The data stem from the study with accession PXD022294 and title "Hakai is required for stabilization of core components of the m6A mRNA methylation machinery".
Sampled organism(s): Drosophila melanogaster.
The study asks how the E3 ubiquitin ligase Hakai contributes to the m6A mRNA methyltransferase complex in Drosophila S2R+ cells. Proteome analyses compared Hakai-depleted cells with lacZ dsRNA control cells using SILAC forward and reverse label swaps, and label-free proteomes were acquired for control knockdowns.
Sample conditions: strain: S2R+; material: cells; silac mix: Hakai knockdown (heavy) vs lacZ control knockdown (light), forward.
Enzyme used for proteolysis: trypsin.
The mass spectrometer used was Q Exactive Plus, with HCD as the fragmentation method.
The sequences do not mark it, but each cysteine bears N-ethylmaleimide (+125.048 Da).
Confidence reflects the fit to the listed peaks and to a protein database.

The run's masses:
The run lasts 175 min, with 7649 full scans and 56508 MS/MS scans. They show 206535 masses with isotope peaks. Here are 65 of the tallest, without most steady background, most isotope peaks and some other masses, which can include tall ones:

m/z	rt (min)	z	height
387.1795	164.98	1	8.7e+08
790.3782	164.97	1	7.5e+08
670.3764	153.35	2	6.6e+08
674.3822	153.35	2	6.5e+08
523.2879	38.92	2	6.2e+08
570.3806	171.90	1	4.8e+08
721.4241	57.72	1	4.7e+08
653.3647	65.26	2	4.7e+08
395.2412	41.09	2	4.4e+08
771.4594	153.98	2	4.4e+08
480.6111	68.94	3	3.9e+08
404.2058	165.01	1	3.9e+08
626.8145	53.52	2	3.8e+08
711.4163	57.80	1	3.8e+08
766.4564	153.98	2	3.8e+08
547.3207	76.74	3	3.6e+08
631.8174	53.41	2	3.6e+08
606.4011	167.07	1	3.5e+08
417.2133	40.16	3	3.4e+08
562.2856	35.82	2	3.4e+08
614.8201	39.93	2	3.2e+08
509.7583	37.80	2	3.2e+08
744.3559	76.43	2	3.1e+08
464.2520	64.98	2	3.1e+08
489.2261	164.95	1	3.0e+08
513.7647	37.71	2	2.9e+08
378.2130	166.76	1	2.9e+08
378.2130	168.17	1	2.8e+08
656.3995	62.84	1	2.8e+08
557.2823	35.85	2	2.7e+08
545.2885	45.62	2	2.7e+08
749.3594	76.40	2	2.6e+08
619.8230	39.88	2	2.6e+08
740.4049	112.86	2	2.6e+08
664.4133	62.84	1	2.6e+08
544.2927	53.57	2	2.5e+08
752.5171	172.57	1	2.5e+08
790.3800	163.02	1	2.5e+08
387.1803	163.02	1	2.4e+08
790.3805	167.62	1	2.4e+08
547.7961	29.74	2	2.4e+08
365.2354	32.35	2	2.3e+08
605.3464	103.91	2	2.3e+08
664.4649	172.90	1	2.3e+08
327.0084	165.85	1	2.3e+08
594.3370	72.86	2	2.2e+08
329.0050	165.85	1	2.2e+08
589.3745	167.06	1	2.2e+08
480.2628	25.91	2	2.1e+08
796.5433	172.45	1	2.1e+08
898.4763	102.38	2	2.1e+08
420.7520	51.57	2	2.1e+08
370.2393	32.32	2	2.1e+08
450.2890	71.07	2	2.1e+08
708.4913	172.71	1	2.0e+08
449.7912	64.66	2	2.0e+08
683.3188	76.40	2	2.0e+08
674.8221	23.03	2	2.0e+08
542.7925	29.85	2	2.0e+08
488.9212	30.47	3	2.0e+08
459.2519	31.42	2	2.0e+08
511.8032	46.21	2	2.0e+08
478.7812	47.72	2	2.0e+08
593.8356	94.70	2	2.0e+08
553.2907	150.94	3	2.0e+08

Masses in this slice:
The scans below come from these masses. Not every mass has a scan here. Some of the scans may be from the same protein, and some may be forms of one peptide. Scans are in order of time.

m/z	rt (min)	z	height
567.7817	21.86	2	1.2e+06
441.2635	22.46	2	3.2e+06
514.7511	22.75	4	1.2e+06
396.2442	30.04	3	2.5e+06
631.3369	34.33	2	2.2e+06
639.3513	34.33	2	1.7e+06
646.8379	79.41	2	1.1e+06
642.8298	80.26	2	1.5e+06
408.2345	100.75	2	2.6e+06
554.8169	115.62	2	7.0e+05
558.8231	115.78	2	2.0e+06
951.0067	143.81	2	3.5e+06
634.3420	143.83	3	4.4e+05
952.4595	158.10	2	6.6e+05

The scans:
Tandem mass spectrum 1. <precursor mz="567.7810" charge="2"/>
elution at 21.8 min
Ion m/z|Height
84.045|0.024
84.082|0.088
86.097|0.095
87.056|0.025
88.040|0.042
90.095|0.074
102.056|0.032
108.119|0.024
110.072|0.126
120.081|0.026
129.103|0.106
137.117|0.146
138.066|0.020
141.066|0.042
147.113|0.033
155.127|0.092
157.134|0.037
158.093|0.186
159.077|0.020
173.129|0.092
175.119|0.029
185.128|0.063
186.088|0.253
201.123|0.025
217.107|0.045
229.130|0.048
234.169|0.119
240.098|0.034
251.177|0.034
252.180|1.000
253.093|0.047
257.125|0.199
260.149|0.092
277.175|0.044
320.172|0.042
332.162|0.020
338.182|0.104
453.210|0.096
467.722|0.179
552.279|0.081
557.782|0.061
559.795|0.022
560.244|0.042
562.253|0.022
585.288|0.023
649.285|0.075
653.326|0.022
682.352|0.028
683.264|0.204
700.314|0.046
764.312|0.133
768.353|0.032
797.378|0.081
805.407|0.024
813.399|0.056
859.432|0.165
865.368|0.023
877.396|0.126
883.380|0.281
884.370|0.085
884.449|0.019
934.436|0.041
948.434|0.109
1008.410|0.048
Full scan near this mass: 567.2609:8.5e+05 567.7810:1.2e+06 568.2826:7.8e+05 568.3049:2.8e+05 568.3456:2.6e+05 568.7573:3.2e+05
Rank 1: SLHDVTDDPK[Label:13C(6)15N(2)]
Estimated probability: 0.99
From: Spliceosome-associated protein CWC27 homolog (Dmel\CG10907, Q9VTN7)
Fragment matches: [(86.10, "Imm-L/I"), (88.04, "Imm-D"), (110.07, "Imm-H"), (137.12, "y1-H2O"), (155.13, "y1"), (173.13, "a2"), (201.12, "b2"), (234.17, "y2-H2O"), (252.18, "y2"), (253.09, "int(HD)"), (320.17, "b3-H2O"), (338.18, "b3"), (453.21, "b4"), (467.72, "y8++"), (552.28, "b5"), (653.33, "b6"), (682.35, "y6"), (768.35, "b7"), (797.38, "y7"), (865.37, "b8-H2O"), (883.38, "b8"), (934.44, "y8")]

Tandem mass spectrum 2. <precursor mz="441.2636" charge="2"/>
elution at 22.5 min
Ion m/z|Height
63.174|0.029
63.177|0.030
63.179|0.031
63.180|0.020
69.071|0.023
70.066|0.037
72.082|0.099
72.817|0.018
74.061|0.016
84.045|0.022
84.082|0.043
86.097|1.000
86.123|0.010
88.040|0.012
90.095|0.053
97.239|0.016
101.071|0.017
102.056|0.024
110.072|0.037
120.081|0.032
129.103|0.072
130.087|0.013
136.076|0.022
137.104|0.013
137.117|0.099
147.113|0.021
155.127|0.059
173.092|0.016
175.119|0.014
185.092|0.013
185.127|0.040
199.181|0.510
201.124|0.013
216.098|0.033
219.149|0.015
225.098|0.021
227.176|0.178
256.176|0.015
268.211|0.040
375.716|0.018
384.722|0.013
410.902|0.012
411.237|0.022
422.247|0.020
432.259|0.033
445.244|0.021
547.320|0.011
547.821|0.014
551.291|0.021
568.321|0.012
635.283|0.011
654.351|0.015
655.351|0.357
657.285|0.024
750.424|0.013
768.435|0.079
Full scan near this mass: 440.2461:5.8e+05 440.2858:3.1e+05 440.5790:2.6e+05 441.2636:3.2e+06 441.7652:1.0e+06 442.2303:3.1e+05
Rank 1: ILSQPSTK[Label:13C(6)15N(2)]
Estimated probability: 0.99
From: Spliceosome-associated protein CWC27 homolog (Dmel\CG10907, Q9VTN7)
Fragment matches: [(70.07, "Imm-P"), (74.06, "Imm-T"), (84.05, "Imm-Q-NH3"), (86.10, "Imm-L/I"), (101.07, "Imm-Q"), (137.12, "y1-H2O"), (155.13, "y1"), (185.09, "int(PS)"), (199.18, "a2"), (201.12, "int(LS)"), (216.10, "int(SQ)"), (227.18, "b2"), (256.18, "y2"), (375.72, "y7-H2O++"), (384.72, "y7++"), (422.25, "y4-H2O"), (432.26, "precursor-H2O++"), (551.29, "y5-NH3"), (568.32, "y5"), (655.35, "y6"), (750.42, "y7-H2O"), (768.44, "y7")]

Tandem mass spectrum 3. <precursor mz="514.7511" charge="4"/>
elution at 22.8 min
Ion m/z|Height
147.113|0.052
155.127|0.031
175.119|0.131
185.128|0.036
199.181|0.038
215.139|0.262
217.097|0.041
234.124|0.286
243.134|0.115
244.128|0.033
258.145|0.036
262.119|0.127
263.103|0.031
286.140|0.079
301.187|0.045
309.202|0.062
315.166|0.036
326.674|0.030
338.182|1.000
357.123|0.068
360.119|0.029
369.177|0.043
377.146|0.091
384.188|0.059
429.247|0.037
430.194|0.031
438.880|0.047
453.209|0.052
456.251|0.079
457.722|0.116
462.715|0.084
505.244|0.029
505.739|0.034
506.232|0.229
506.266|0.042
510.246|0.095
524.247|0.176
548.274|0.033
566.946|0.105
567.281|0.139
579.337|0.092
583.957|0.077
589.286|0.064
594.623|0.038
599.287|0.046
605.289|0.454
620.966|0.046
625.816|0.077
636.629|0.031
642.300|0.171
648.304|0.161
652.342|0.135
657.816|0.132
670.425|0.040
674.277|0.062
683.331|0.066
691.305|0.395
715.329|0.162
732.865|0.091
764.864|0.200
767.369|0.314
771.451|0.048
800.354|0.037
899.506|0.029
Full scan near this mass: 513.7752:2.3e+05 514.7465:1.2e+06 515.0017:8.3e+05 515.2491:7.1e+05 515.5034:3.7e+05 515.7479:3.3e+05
Rank 1: LEDGIVDHQERPM[Oxidation]HAHR
Estimated probability: 0.99
From: Spliceosome-associated protein CWC27 homolog (Dmel\CG10907, Q9VTN7)
Fragment matches: [(175.12, "y1"), (215.14, "a2"), (243.13, "b2"), (286.14, "int(DGI)"), (438.88, "y10+++"), (510.25, "y12+++"), (566.95, "y14+++"), (567.28, "y14+++ 13C"), (589.29, "y9++"), (605.29, "y15+++"), (625.82, "y10-CH4SO++"), (648.30, "y16+++"), (657.82, "y10++"), (683.33, "y11-CH4SO++"), (715.33, "y11++"), (732.87, "y12-CH4SO++"), (764.86, "y12++")]

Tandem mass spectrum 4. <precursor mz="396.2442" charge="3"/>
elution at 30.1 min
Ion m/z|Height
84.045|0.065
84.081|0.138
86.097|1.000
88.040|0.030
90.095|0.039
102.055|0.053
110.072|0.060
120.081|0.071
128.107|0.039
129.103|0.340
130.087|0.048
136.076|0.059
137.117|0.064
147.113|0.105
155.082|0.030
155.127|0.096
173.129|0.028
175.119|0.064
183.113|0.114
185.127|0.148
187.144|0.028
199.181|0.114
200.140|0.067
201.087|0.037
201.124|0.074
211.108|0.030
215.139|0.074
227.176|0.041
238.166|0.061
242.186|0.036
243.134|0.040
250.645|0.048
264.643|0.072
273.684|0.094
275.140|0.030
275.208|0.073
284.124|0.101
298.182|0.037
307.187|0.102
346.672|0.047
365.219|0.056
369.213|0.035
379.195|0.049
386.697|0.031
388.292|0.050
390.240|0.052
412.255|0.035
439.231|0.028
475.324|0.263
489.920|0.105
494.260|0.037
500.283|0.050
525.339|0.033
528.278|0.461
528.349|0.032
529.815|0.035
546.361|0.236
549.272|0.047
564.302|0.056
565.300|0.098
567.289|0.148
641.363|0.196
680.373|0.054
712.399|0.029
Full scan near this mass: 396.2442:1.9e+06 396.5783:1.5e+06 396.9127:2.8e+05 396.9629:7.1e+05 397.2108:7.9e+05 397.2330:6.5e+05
Rank 1: IREEIASLKK
Estimated probability: 0.99
From: Spliceosome-associated protein CWC27 homolog (Dmel\CG10907, Q9VTN7)
Fragment matches: [(84.05, "Imm-E-H2O"), (84.08, "Imm-K-NH3"), (86.10, "Imm-L/I"), (102.06, "Imm-E"), (129.10, "y1-H2O"), (130.09, "y1-NH3"), (147.11, "y1"), (173.13, "int(SL-CO)"), (183.11, "int(SL-H2O)"), (185.13, "int(IA)"), (201.12, "int(SL)"), (215.14, "int(EI-CO)"), (238.17, "y4++"), (242.19, "int(LK)"), (243.13, "int(EI)"), (264.64, "b4++"), (273.68, "y5++"), (275.21, "y2"), (388.29, "y3"), (390.24, "precursor-H2O+++"), (475.32, "y4"), (500.28, "a4"), (528.28, "b4"), (528.35, "y5-H2O"), (546.36, "y5"), (641.36, "b5"), (712.40, "b6")]

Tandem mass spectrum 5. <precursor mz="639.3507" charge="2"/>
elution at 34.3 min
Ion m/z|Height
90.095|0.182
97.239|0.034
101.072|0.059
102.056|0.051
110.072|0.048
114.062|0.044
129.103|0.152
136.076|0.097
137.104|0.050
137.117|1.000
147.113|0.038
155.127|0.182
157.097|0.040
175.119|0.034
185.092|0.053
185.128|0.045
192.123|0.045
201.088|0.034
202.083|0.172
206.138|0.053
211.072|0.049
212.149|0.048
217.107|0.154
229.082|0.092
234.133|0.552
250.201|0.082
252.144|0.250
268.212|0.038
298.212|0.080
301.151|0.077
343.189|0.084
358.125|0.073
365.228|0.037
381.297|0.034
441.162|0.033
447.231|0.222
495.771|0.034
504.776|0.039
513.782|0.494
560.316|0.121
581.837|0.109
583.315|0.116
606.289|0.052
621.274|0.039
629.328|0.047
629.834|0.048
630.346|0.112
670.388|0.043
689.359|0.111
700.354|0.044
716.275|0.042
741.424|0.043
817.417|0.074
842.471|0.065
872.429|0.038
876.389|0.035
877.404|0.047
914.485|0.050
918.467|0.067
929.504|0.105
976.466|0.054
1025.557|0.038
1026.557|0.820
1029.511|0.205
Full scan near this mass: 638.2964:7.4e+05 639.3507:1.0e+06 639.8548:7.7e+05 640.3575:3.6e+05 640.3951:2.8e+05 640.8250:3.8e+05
Rank 1: DK[Label:13C(6)15N(2)]PSTASSDLIK[Label:13C(6)15N(2)]
Estimated probability: 0.99
From: Spliceosome-associated protein CWC27 homolog (Dmel\CG10907, Q9VTN7)
Fragment matches: [(137.12, "y1-H2O"), (155.13, "y1"), (234.13, "b2-H2O"), (250.20, "y2-H2O"), (252.14, "b2"), (268.21, "y2"), (381.30, "y3"), (504.78, "y10-H2O++"), (513.78, "y10++"), (581.84, "y11++"), (630.35, "precursor-H2O++"), (670.39, "y6"), (741.42, "y7"), (842.47, "y8"), (929.50, "y9"), (1026.56, "y10")]

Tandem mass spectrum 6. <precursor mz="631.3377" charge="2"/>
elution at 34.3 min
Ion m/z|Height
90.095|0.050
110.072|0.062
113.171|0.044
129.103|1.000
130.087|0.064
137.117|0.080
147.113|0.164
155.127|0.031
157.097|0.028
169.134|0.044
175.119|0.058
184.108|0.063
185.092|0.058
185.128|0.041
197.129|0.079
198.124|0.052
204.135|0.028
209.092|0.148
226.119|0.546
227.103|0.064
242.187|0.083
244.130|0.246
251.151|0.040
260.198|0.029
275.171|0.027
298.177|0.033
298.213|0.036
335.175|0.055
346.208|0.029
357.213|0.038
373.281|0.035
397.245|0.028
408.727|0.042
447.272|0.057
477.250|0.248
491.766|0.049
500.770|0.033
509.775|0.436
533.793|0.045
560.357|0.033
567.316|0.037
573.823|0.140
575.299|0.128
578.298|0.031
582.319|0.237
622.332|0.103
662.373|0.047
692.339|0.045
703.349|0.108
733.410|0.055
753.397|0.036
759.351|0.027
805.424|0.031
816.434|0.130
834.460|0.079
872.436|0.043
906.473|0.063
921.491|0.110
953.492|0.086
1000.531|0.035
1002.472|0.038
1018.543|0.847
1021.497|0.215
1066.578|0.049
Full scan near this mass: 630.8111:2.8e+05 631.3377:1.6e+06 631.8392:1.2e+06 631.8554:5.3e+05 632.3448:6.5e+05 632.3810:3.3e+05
Rank 1: DKPSTASSDLIK
Estimated probability: 0.99
From: Spliceosome-associated protein CWC27 homolog (Dmel\CG10907, Q9VTN7)
Fragment matches: [(129.10, "y1-H2O"), (130.09, "y1-NH3"), (147.11, "y1"), (157.10, "int(PS-CO)"), (185.09, "int(PS)"), (226.12, "b2-H2O"), (227.10, "b2-NH3"), (242.19, "y2-H2O"), (244.13, "b2"), (260.20, "y2"), (373.28, "y3"), (408.73, "y8-H2O++"), (500.77, "y10-H2O++"), (509.78, "y10++"), (573.82, "y11++"), (622.33, "precursor-H2O++"), (662.37, "y6"), (733.41, "y7"), (834.46, "y8"), (921.49, "y9"), (1000.53, "y10-H2O"), (1002.47, "b10"), (1018.54, "y10")]
Looks chimeric with: VPIHLQSAQNR (2+), giving y1 175.12, b2 197.13, b4 447.27, b5 560.36, y6 703.35, y7 816.43, y8 953.49, y9 1066.58

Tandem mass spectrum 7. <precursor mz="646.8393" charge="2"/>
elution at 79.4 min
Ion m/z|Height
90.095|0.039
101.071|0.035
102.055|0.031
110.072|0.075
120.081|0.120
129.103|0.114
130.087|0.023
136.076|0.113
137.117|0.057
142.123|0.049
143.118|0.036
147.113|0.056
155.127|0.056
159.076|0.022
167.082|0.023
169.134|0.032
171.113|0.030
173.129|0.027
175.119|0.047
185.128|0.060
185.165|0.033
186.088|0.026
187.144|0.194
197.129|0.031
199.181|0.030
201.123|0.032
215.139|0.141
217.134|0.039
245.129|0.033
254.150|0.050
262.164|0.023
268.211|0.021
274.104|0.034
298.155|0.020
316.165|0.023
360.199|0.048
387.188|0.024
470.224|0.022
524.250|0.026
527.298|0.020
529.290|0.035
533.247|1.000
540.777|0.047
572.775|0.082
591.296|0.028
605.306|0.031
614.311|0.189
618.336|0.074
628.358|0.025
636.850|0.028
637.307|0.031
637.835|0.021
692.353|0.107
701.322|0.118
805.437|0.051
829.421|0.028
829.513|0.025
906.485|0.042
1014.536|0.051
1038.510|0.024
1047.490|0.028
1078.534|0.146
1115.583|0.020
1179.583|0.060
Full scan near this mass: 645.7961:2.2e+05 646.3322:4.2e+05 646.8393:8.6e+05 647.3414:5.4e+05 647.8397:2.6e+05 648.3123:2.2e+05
Rank 1: ITGDTIYNM[Oxidation]LK[Label:13C(6)15N(2)]
Estimated probability: 0.99
From: Spliceosome-associated protein CWC27 homolog (Dmel\CG10907, Q9VTN7)
Fragment matches: [(136.08, "Imm-Y"), (137.12, "y1-H2O"), (155.13, "y1"), (187.14, "a2"), (197.13, "b2-H2O"), (215.14, "b2"), (254.15, "b3-H2O"), (268.21, "y2"), (274.10, "int(TGD)"), (387.19, "b4"), (470.22, "b5-H2O"), (529.29, "y4"), (628.36, "y5-CH4SO"), (637.84, "precursor-H2O++"), (692.35, "y5"), (805.44, "y6"), (906.49, "y7"), (1014.54, "y9-CH4SO"), (1078.53, "y9"), (1115.58, "y10-CH4SO"), (1179.58, "y10")]

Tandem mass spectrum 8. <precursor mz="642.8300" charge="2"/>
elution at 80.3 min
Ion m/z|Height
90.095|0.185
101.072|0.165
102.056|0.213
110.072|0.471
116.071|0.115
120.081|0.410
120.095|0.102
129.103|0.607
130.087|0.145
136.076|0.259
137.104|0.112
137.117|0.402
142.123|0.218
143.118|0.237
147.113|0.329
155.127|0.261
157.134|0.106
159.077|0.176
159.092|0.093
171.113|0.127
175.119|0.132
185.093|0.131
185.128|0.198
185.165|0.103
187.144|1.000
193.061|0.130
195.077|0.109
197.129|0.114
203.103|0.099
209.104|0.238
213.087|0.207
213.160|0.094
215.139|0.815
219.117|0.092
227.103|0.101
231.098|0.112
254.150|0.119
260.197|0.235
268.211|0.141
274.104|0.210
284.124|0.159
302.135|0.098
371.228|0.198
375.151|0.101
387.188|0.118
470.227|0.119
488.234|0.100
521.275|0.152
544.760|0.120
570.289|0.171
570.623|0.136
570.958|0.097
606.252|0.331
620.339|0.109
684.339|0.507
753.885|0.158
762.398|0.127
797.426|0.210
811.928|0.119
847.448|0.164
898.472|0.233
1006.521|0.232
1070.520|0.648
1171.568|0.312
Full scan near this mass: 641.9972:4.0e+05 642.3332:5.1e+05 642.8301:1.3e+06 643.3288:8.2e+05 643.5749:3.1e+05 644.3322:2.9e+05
Against scan 7, the neutral mass is about 8.02 Da lighter. The peaks in common include that scan's b2 and b4. Shifted by that mass: that scan's y1 to 147.11, y2 to 260.20, y4 to 521.28, y5 to 684.34, y6 to 797.43.
Rank 1: ITGDTIYNM[Oxidation]LK
Estimated probability: 0.99
From: Spliceosome-associated protein CWC27 homolog (Dmel\CG10907, Q9VTN7)
Fragment matches: [(129.10, "y1-H2O"), (130.09, "y1-NH3"), (136.08, "Imm-Y"), (147.11, "y1"), (187.14, "a2"), (197.13, "b2-H2O"), (215.14, "b2"), (254.15, "b3-H2O"), (260.20, "y2"), (274.10, "int(TGD)"), (375.15, "int(TGDT)"), (387.19, "b4"), (470.23, "b5-H2O"), (488.23, "b5"), (521.28, "y4"), (620.34, "y5-CH4SO"), (684.34, "y5"), (797.43, "y6"), (898.47, "y7"), (1006.52, "y9-CH4SO"), (1070.52, "y9"), (1171.57, "y10")]

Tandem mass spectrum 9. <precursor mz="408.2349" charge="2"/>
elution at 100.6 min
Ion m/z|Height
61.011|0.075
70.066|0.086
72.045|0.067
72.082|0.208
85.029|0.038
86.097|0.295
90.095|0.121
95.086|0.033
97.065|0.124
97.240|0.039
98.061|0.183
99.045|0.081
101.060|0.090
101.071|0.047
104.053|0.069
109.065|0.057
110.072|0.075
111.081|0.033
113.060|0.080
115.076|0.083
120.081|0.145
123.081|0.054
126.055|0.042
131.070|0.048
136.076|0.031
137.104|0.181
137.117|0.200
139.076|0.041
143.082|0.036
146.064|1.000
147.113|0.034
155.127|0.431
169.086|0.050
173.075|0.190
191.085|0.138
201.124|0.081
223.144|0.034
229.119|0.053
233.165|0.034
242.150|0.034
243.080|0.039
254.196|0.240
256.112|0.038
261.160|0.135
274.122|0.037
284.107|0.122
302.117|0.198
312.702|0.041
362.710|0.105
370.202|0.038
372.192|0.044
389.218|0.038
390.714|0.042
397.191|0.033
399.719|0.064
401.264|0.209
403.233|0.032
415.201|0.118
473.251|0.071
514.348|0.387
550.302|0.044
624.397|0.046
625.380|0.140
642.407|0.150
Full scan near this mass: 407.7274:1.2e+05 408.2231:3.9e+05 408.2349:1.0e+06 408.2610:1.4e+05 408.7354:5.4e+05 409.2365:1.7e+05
Rank 1: unassigned

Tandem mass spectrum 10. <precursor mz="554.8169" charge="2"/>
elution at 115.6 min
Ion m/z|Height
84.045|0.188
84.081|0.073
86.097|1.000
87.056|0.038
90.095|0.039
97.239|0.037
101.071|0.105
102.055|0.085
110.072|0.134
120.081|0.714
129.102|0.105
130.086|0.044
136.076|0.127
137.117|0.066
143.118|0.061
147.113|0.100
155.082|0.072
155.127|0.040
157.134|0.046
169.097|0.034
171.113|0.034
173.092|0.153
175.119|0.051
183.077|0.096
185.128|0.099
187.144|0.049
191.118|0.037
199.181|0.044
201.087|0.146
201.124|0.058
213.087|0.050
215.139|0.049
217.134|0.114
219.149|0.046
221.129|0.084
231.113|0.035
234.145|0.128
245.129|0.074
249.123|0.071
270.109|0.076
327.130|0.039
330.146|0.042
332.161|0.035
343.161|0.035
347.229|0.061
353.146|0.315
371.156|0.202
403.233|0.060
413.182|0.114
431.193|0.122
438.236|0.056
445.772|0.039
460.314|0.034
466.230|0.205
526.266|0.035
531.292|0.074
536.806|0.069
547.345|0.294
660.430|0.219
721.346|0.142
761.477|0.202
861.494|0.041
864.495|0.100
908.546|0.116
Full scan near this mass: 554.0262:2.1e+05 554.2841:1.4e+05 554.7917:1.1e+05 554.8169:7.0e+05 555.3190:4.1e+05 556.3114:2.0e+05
Rank 1: EAFTLSLLSK
Estimated probability: 0.99
From: Spliceosome-associated protein CWC27 homolog (Dmel\CG10907, Q9VTN7)
Fragment matches: [(84.05, "Imm-E-H2O"), (84.08, "Imm-K-NH3"), (86.10, "Imm-L/I"), (102.06, "a1"), (120.08, "Imm-F"), (129.10, "y1-H2O"), (130.09, "y1-NH3"), (147.11, "y1"), (173.09, "a2"), (183.08, "b2-H2O"), (187.14, "int(TL-CO)"), (201.09, "b2"), (201.12, "int(LS)"), (215.14, "int(TL)"), (221.13, "int(FT-CO)"), (231.11, "int(FT-H2O)"), (234.15, "y2"), (249.12, "int(FT)"), (330.15, "b3-H2O"), (347.23, "y3"), (431.19, "b4-H2O"), (445.77, "y8-H2O++"), (460.31, "y4"), (547.35, "y5"), (660.43, "y6"), (761.48, "y7"), (908.55, "y8")]

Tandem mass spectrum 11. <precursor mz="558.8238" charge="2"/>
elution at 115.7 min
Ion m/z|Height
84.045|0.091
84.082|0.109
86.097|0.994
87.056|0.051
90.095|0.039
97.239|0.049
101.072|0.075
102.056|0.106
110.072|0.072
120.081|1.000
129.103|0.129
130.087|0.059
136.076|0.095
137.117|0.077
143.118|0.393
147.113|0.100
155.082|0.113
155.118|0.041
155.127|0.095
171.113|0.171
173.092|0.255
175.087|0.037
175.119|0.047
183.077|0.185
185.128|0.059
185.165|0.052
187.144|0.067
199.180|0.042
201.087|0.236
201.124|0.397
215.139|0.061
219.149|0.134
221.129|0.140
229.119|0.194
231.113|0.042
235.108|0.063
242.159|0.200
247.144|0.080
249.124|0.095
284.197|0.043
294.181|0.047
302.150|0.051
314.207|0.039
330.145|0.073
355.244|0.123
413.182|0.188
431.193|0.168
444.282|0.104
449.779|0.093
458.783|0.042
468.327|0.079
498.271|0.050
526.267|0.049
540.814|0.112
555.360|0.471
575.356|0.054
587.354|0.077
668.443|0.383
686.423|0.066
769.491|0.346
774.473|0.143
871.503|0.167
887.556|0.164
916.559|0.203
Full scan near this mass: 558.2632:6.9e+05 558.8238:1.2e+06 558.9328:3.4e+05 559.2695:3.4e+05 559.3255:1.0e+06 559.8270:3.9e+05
Relative to scan 10, this peptide measures about 8.01 Da heavier. The peaks in common include scan 10's b2. Shifted by that mass: scan 10's y1 to 155.13, y2 to 242.16, y3 to 355.24, y4 to 468.33, y5 to 555.36.
Rank 1: EAFTLSLLSK[Label:13C(6)15N(2)]
Estimated probability: 0.99
From: Spliceosome-associated protein CWC27 homolog (Dmel\CG10907, Q9VTN7)
Fragment matches: [(84.05, "Imm-E-H2O"), (86.10, "Imm-L/I"), (102.06, "a1"), (120.08, "Imm-F"), (137.12, "y1-H2O"), (155.13, "y1"), (173.09, "a2"), (183.08, "b2-H2O"), (187.14, "int(TL-CO)"), (201.09, "b2"), (201.12, "int(LS)"), (215.14, "int(TL)"), (221.13, "int(FT-CO)"), (231.11, "int(FT-H2O)"), (242.16, "y2"), (249.12, "int(FT)"), (314.21, "int(LSL)"), (330.15, "b3-H2O"), (355.24, "y3"), (431.19, "b4-H2O"), (449.78, "y8-H2O++"), (458.78, "y8++"), (468.33, "y4"), (555.36, "y5"), (668.44, "y6"), (769.49, "y7"), (916.56, "y8")]

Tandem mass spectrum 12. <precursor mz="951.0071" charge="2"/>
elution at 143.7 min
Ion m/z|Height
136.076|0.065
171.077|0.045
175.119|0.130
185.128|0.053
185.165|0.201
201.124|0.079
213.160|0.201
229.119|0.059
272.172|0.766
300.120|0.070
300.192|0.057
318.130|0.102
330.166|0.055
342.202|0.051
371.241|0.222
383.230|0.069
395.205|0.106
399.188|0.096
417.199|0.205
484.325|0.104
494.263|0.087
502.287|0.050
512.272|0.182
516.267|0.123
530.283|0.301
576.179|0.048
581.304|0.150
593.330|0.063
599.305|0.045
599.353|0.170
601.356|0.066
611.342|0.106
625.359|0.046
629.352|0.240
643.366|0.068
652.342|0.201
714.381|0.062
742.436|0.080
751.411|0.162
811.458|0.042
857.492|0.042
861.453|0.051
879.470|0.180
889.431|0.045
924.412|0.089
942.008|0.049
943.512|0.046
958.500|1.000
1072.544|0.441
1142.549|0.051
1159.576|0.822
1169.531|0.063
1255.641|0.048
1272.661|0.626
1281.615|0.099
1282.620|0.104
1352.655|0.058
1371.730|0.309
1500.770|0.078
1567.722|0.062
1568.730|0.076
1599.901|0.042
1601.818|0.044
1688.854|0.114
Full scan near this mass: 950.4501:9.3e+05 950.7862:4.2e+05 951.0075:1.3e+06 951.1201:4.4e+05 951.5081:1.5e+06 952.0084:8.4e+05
Rank 1: IVSTEVLSNPFDDIVPR
Estimated probability: 0.99
From: Spliceosome-associated protein CWC27 homolog (Dmel\CG10907, Q9VTN7)
Fragment matches: [(175.12, "y1"), (185.17, "a2"), (201.12, "int(LS)"), (213.16, "b2"), (229.12, "int(EV)"), (272.17, "y2"), (300.12, "int(STE-H2O)"), (300.19, "b3"), (318.13, "int(STE)"), (330.17, "int(TEV)"), (342.20, "int(EVL)"), (371.24, "y3"), (383.23, "b4-H2O"), (417.20, "int(VSTE)"), (484.33, "y4"), (502.29, "a5"), (512.27, "b5-H2O"), (530.28, "b5"), (599.35, "y5"), (601.36, "a6"), (611.34, "b6-H2O"), (629.35, "b6"), (714.38, "y6"), (742.44, "b7"), (811.46, "b8-H2O"), (861.45, "y7"), (942.01, "precursor-H2O++"), (943.51, "b9"), (958.50, "y8"), (1072.54, "y9"), (1142.55, "y10-NH3"), (1159.58, "y10"), (1255.64, "y11-NH3"), (1272.66, "y11"), (1371.73, "y12"), (1500.77, "y13"), (1601.82, "y14"), (1688.85, "y15")]

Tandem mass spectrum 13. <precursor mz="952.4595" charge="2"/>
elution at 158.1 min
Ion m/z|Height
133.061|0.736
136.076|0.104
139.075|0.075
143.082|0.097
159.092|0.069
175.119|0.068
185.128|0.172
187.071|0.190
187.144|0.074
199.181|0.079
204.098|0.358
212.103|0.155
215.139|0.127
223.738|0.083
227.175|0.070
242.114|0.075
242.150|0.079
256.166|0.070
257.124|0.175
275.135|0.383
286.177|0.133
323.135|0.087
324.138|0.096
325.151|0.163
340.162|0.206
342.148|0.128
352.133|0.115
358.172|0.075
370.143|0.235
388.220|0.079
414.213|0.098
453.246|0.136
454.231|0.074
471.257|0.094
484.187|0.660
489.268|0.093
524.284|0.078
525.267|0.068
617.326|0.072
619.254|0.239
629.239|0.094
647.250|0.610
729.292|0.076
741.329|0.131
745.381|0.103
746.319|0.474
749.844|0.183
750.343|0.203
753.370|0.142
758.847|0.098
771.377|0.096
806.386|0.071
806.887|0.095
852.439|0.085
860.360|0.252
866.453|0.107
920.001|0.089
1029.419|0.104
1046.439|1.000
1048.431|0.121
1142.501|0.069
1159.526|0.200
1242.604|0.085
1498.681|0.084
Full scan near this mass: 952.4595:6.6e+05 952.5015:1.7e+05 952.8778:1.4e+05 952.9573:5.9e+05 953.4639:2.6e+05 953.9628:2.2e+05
Rank 1: [Acetyl]-VCNYVNWIQQTIAAN
Estimated probability: 0.85
Other candidates: none of these, probability 0.15
From: Trypsin (P00761, Sus scrofa), a common contaminant
Fragment matches: [(133.06, "y1"), (136.08, "Imm-Y"), (143.08, "int(AA)"), (159.09, "Imm-W"), (185.13, "int(IA)"), (187.07, "y2-NH3"), (187.14, "int(TI-CO)"), (204.10, "y2"), (215.14, "int(TI)"), (242.15, "int(IQ)"), (256.17, "int(IAA)"), (257.12, "y3-H2O"), (275.14, "y3"), (286.18, "int(TIA)"), (340.16, "int(QQT-H2O)"), (342.15, "a2"), (352.13, "b2-H2O"), (358.17, "int(QQT)"), (370.14, "b2"), (388.22, "y4"), (414.21, "int(NWI)"), (471.26, "y5-H2O"), (484.19, "b3"), (489.27, "y5"), (617.33, "y6"), (619.25, "a4"), (629.24, "b4-H2O"), (647.25, "b4"), (729.29, "b5-NH3"), (745.38, "y7"), (746.32, "b5"), (860.36, "b6"), (1029.42, "b7-NH3"), (1046.44, "b7"), (1142.50, "b8-NH3"), (1159.53, "b8"), (1498.68, "b11-H2O")]

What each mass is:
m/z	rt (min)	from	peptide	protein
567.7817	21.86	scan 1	SLHDVTDDPK[Label:13C(6)15N(2)]	Spliceosome-associated protein CWC27 homolog (Q9VTN7)
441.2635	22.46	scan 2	ILSQPSTK[Label:13C(6)15N(2)]	Spliceosome-associated protein CWC27 homolog (Q9VTN7)
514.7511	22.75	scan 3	LEDGIVDHQERPM[Oxidation]HAHR	Spliceosome-associated protein CWC27 homolog (Q9VTN7)
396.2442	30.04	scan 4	IREEIASLKK	Spliceosome-associated protein CWC27 homolog (Q9VTN7)
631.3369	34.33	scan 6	DKPSTASSDLIK	Spliceosome-associated protein CWC27 homolog (Q9VTN7)
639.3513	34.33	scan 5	DK[Label:13C(6)15N(2)]PSTASSDLIK[Label:13C(6)15N(2)]	Spliceosome-associated protein CWC27 homolog (Q9VTN7)
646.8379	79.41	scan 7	ITGDTIYNM[Oxidation]LK[Label:13C(6)15N(2)]	Spliceosome-associated protein CWC27 homolog (Q9VTN7)
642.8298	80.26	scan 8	ITGDTIYNM[Oxidation]LK	Spliceosome-associated protein CWC27 homolog (Q9VTN7)
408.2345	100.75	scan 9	unknown	-
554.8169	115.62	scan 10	EAFTLSLLSK	Spliceosome-associated protein CWC27 homolog (Q9VTN7)
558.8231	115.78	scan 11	EAFTLSLLSK[Label:13C(6)15N(2)]	Spliceosome-associated protein CWC27 homolog (Q9VTN7)
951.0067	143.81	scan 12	IVSTEVLSNPFDDIVPR	Spliceosome-associated protein CWC27 homolog (Q9VTN7)
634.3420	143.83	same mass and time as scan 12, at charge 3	IVSTEVLSNPFDDIVPR	Spliceosome-associated protein CWC27 homolog (Q9VTN7)
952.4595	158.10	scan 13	[Acetyl]-VCNYVNWIQQTIAAN	Trypsin (P00761) of Sus scrofa, a contaminant

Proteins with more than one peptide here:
- Scans 1, 2, 3, 4, 5, 6, 7, 8, 10, 11 and 12: 8 peptides of Spliceosome-associated protein CWC27 homolog (Dmel\CG10907, Q9VTN7). These scans cover residues 133-185, 228-237, 268-279, 328-337 and 395-404 of its 502 residues.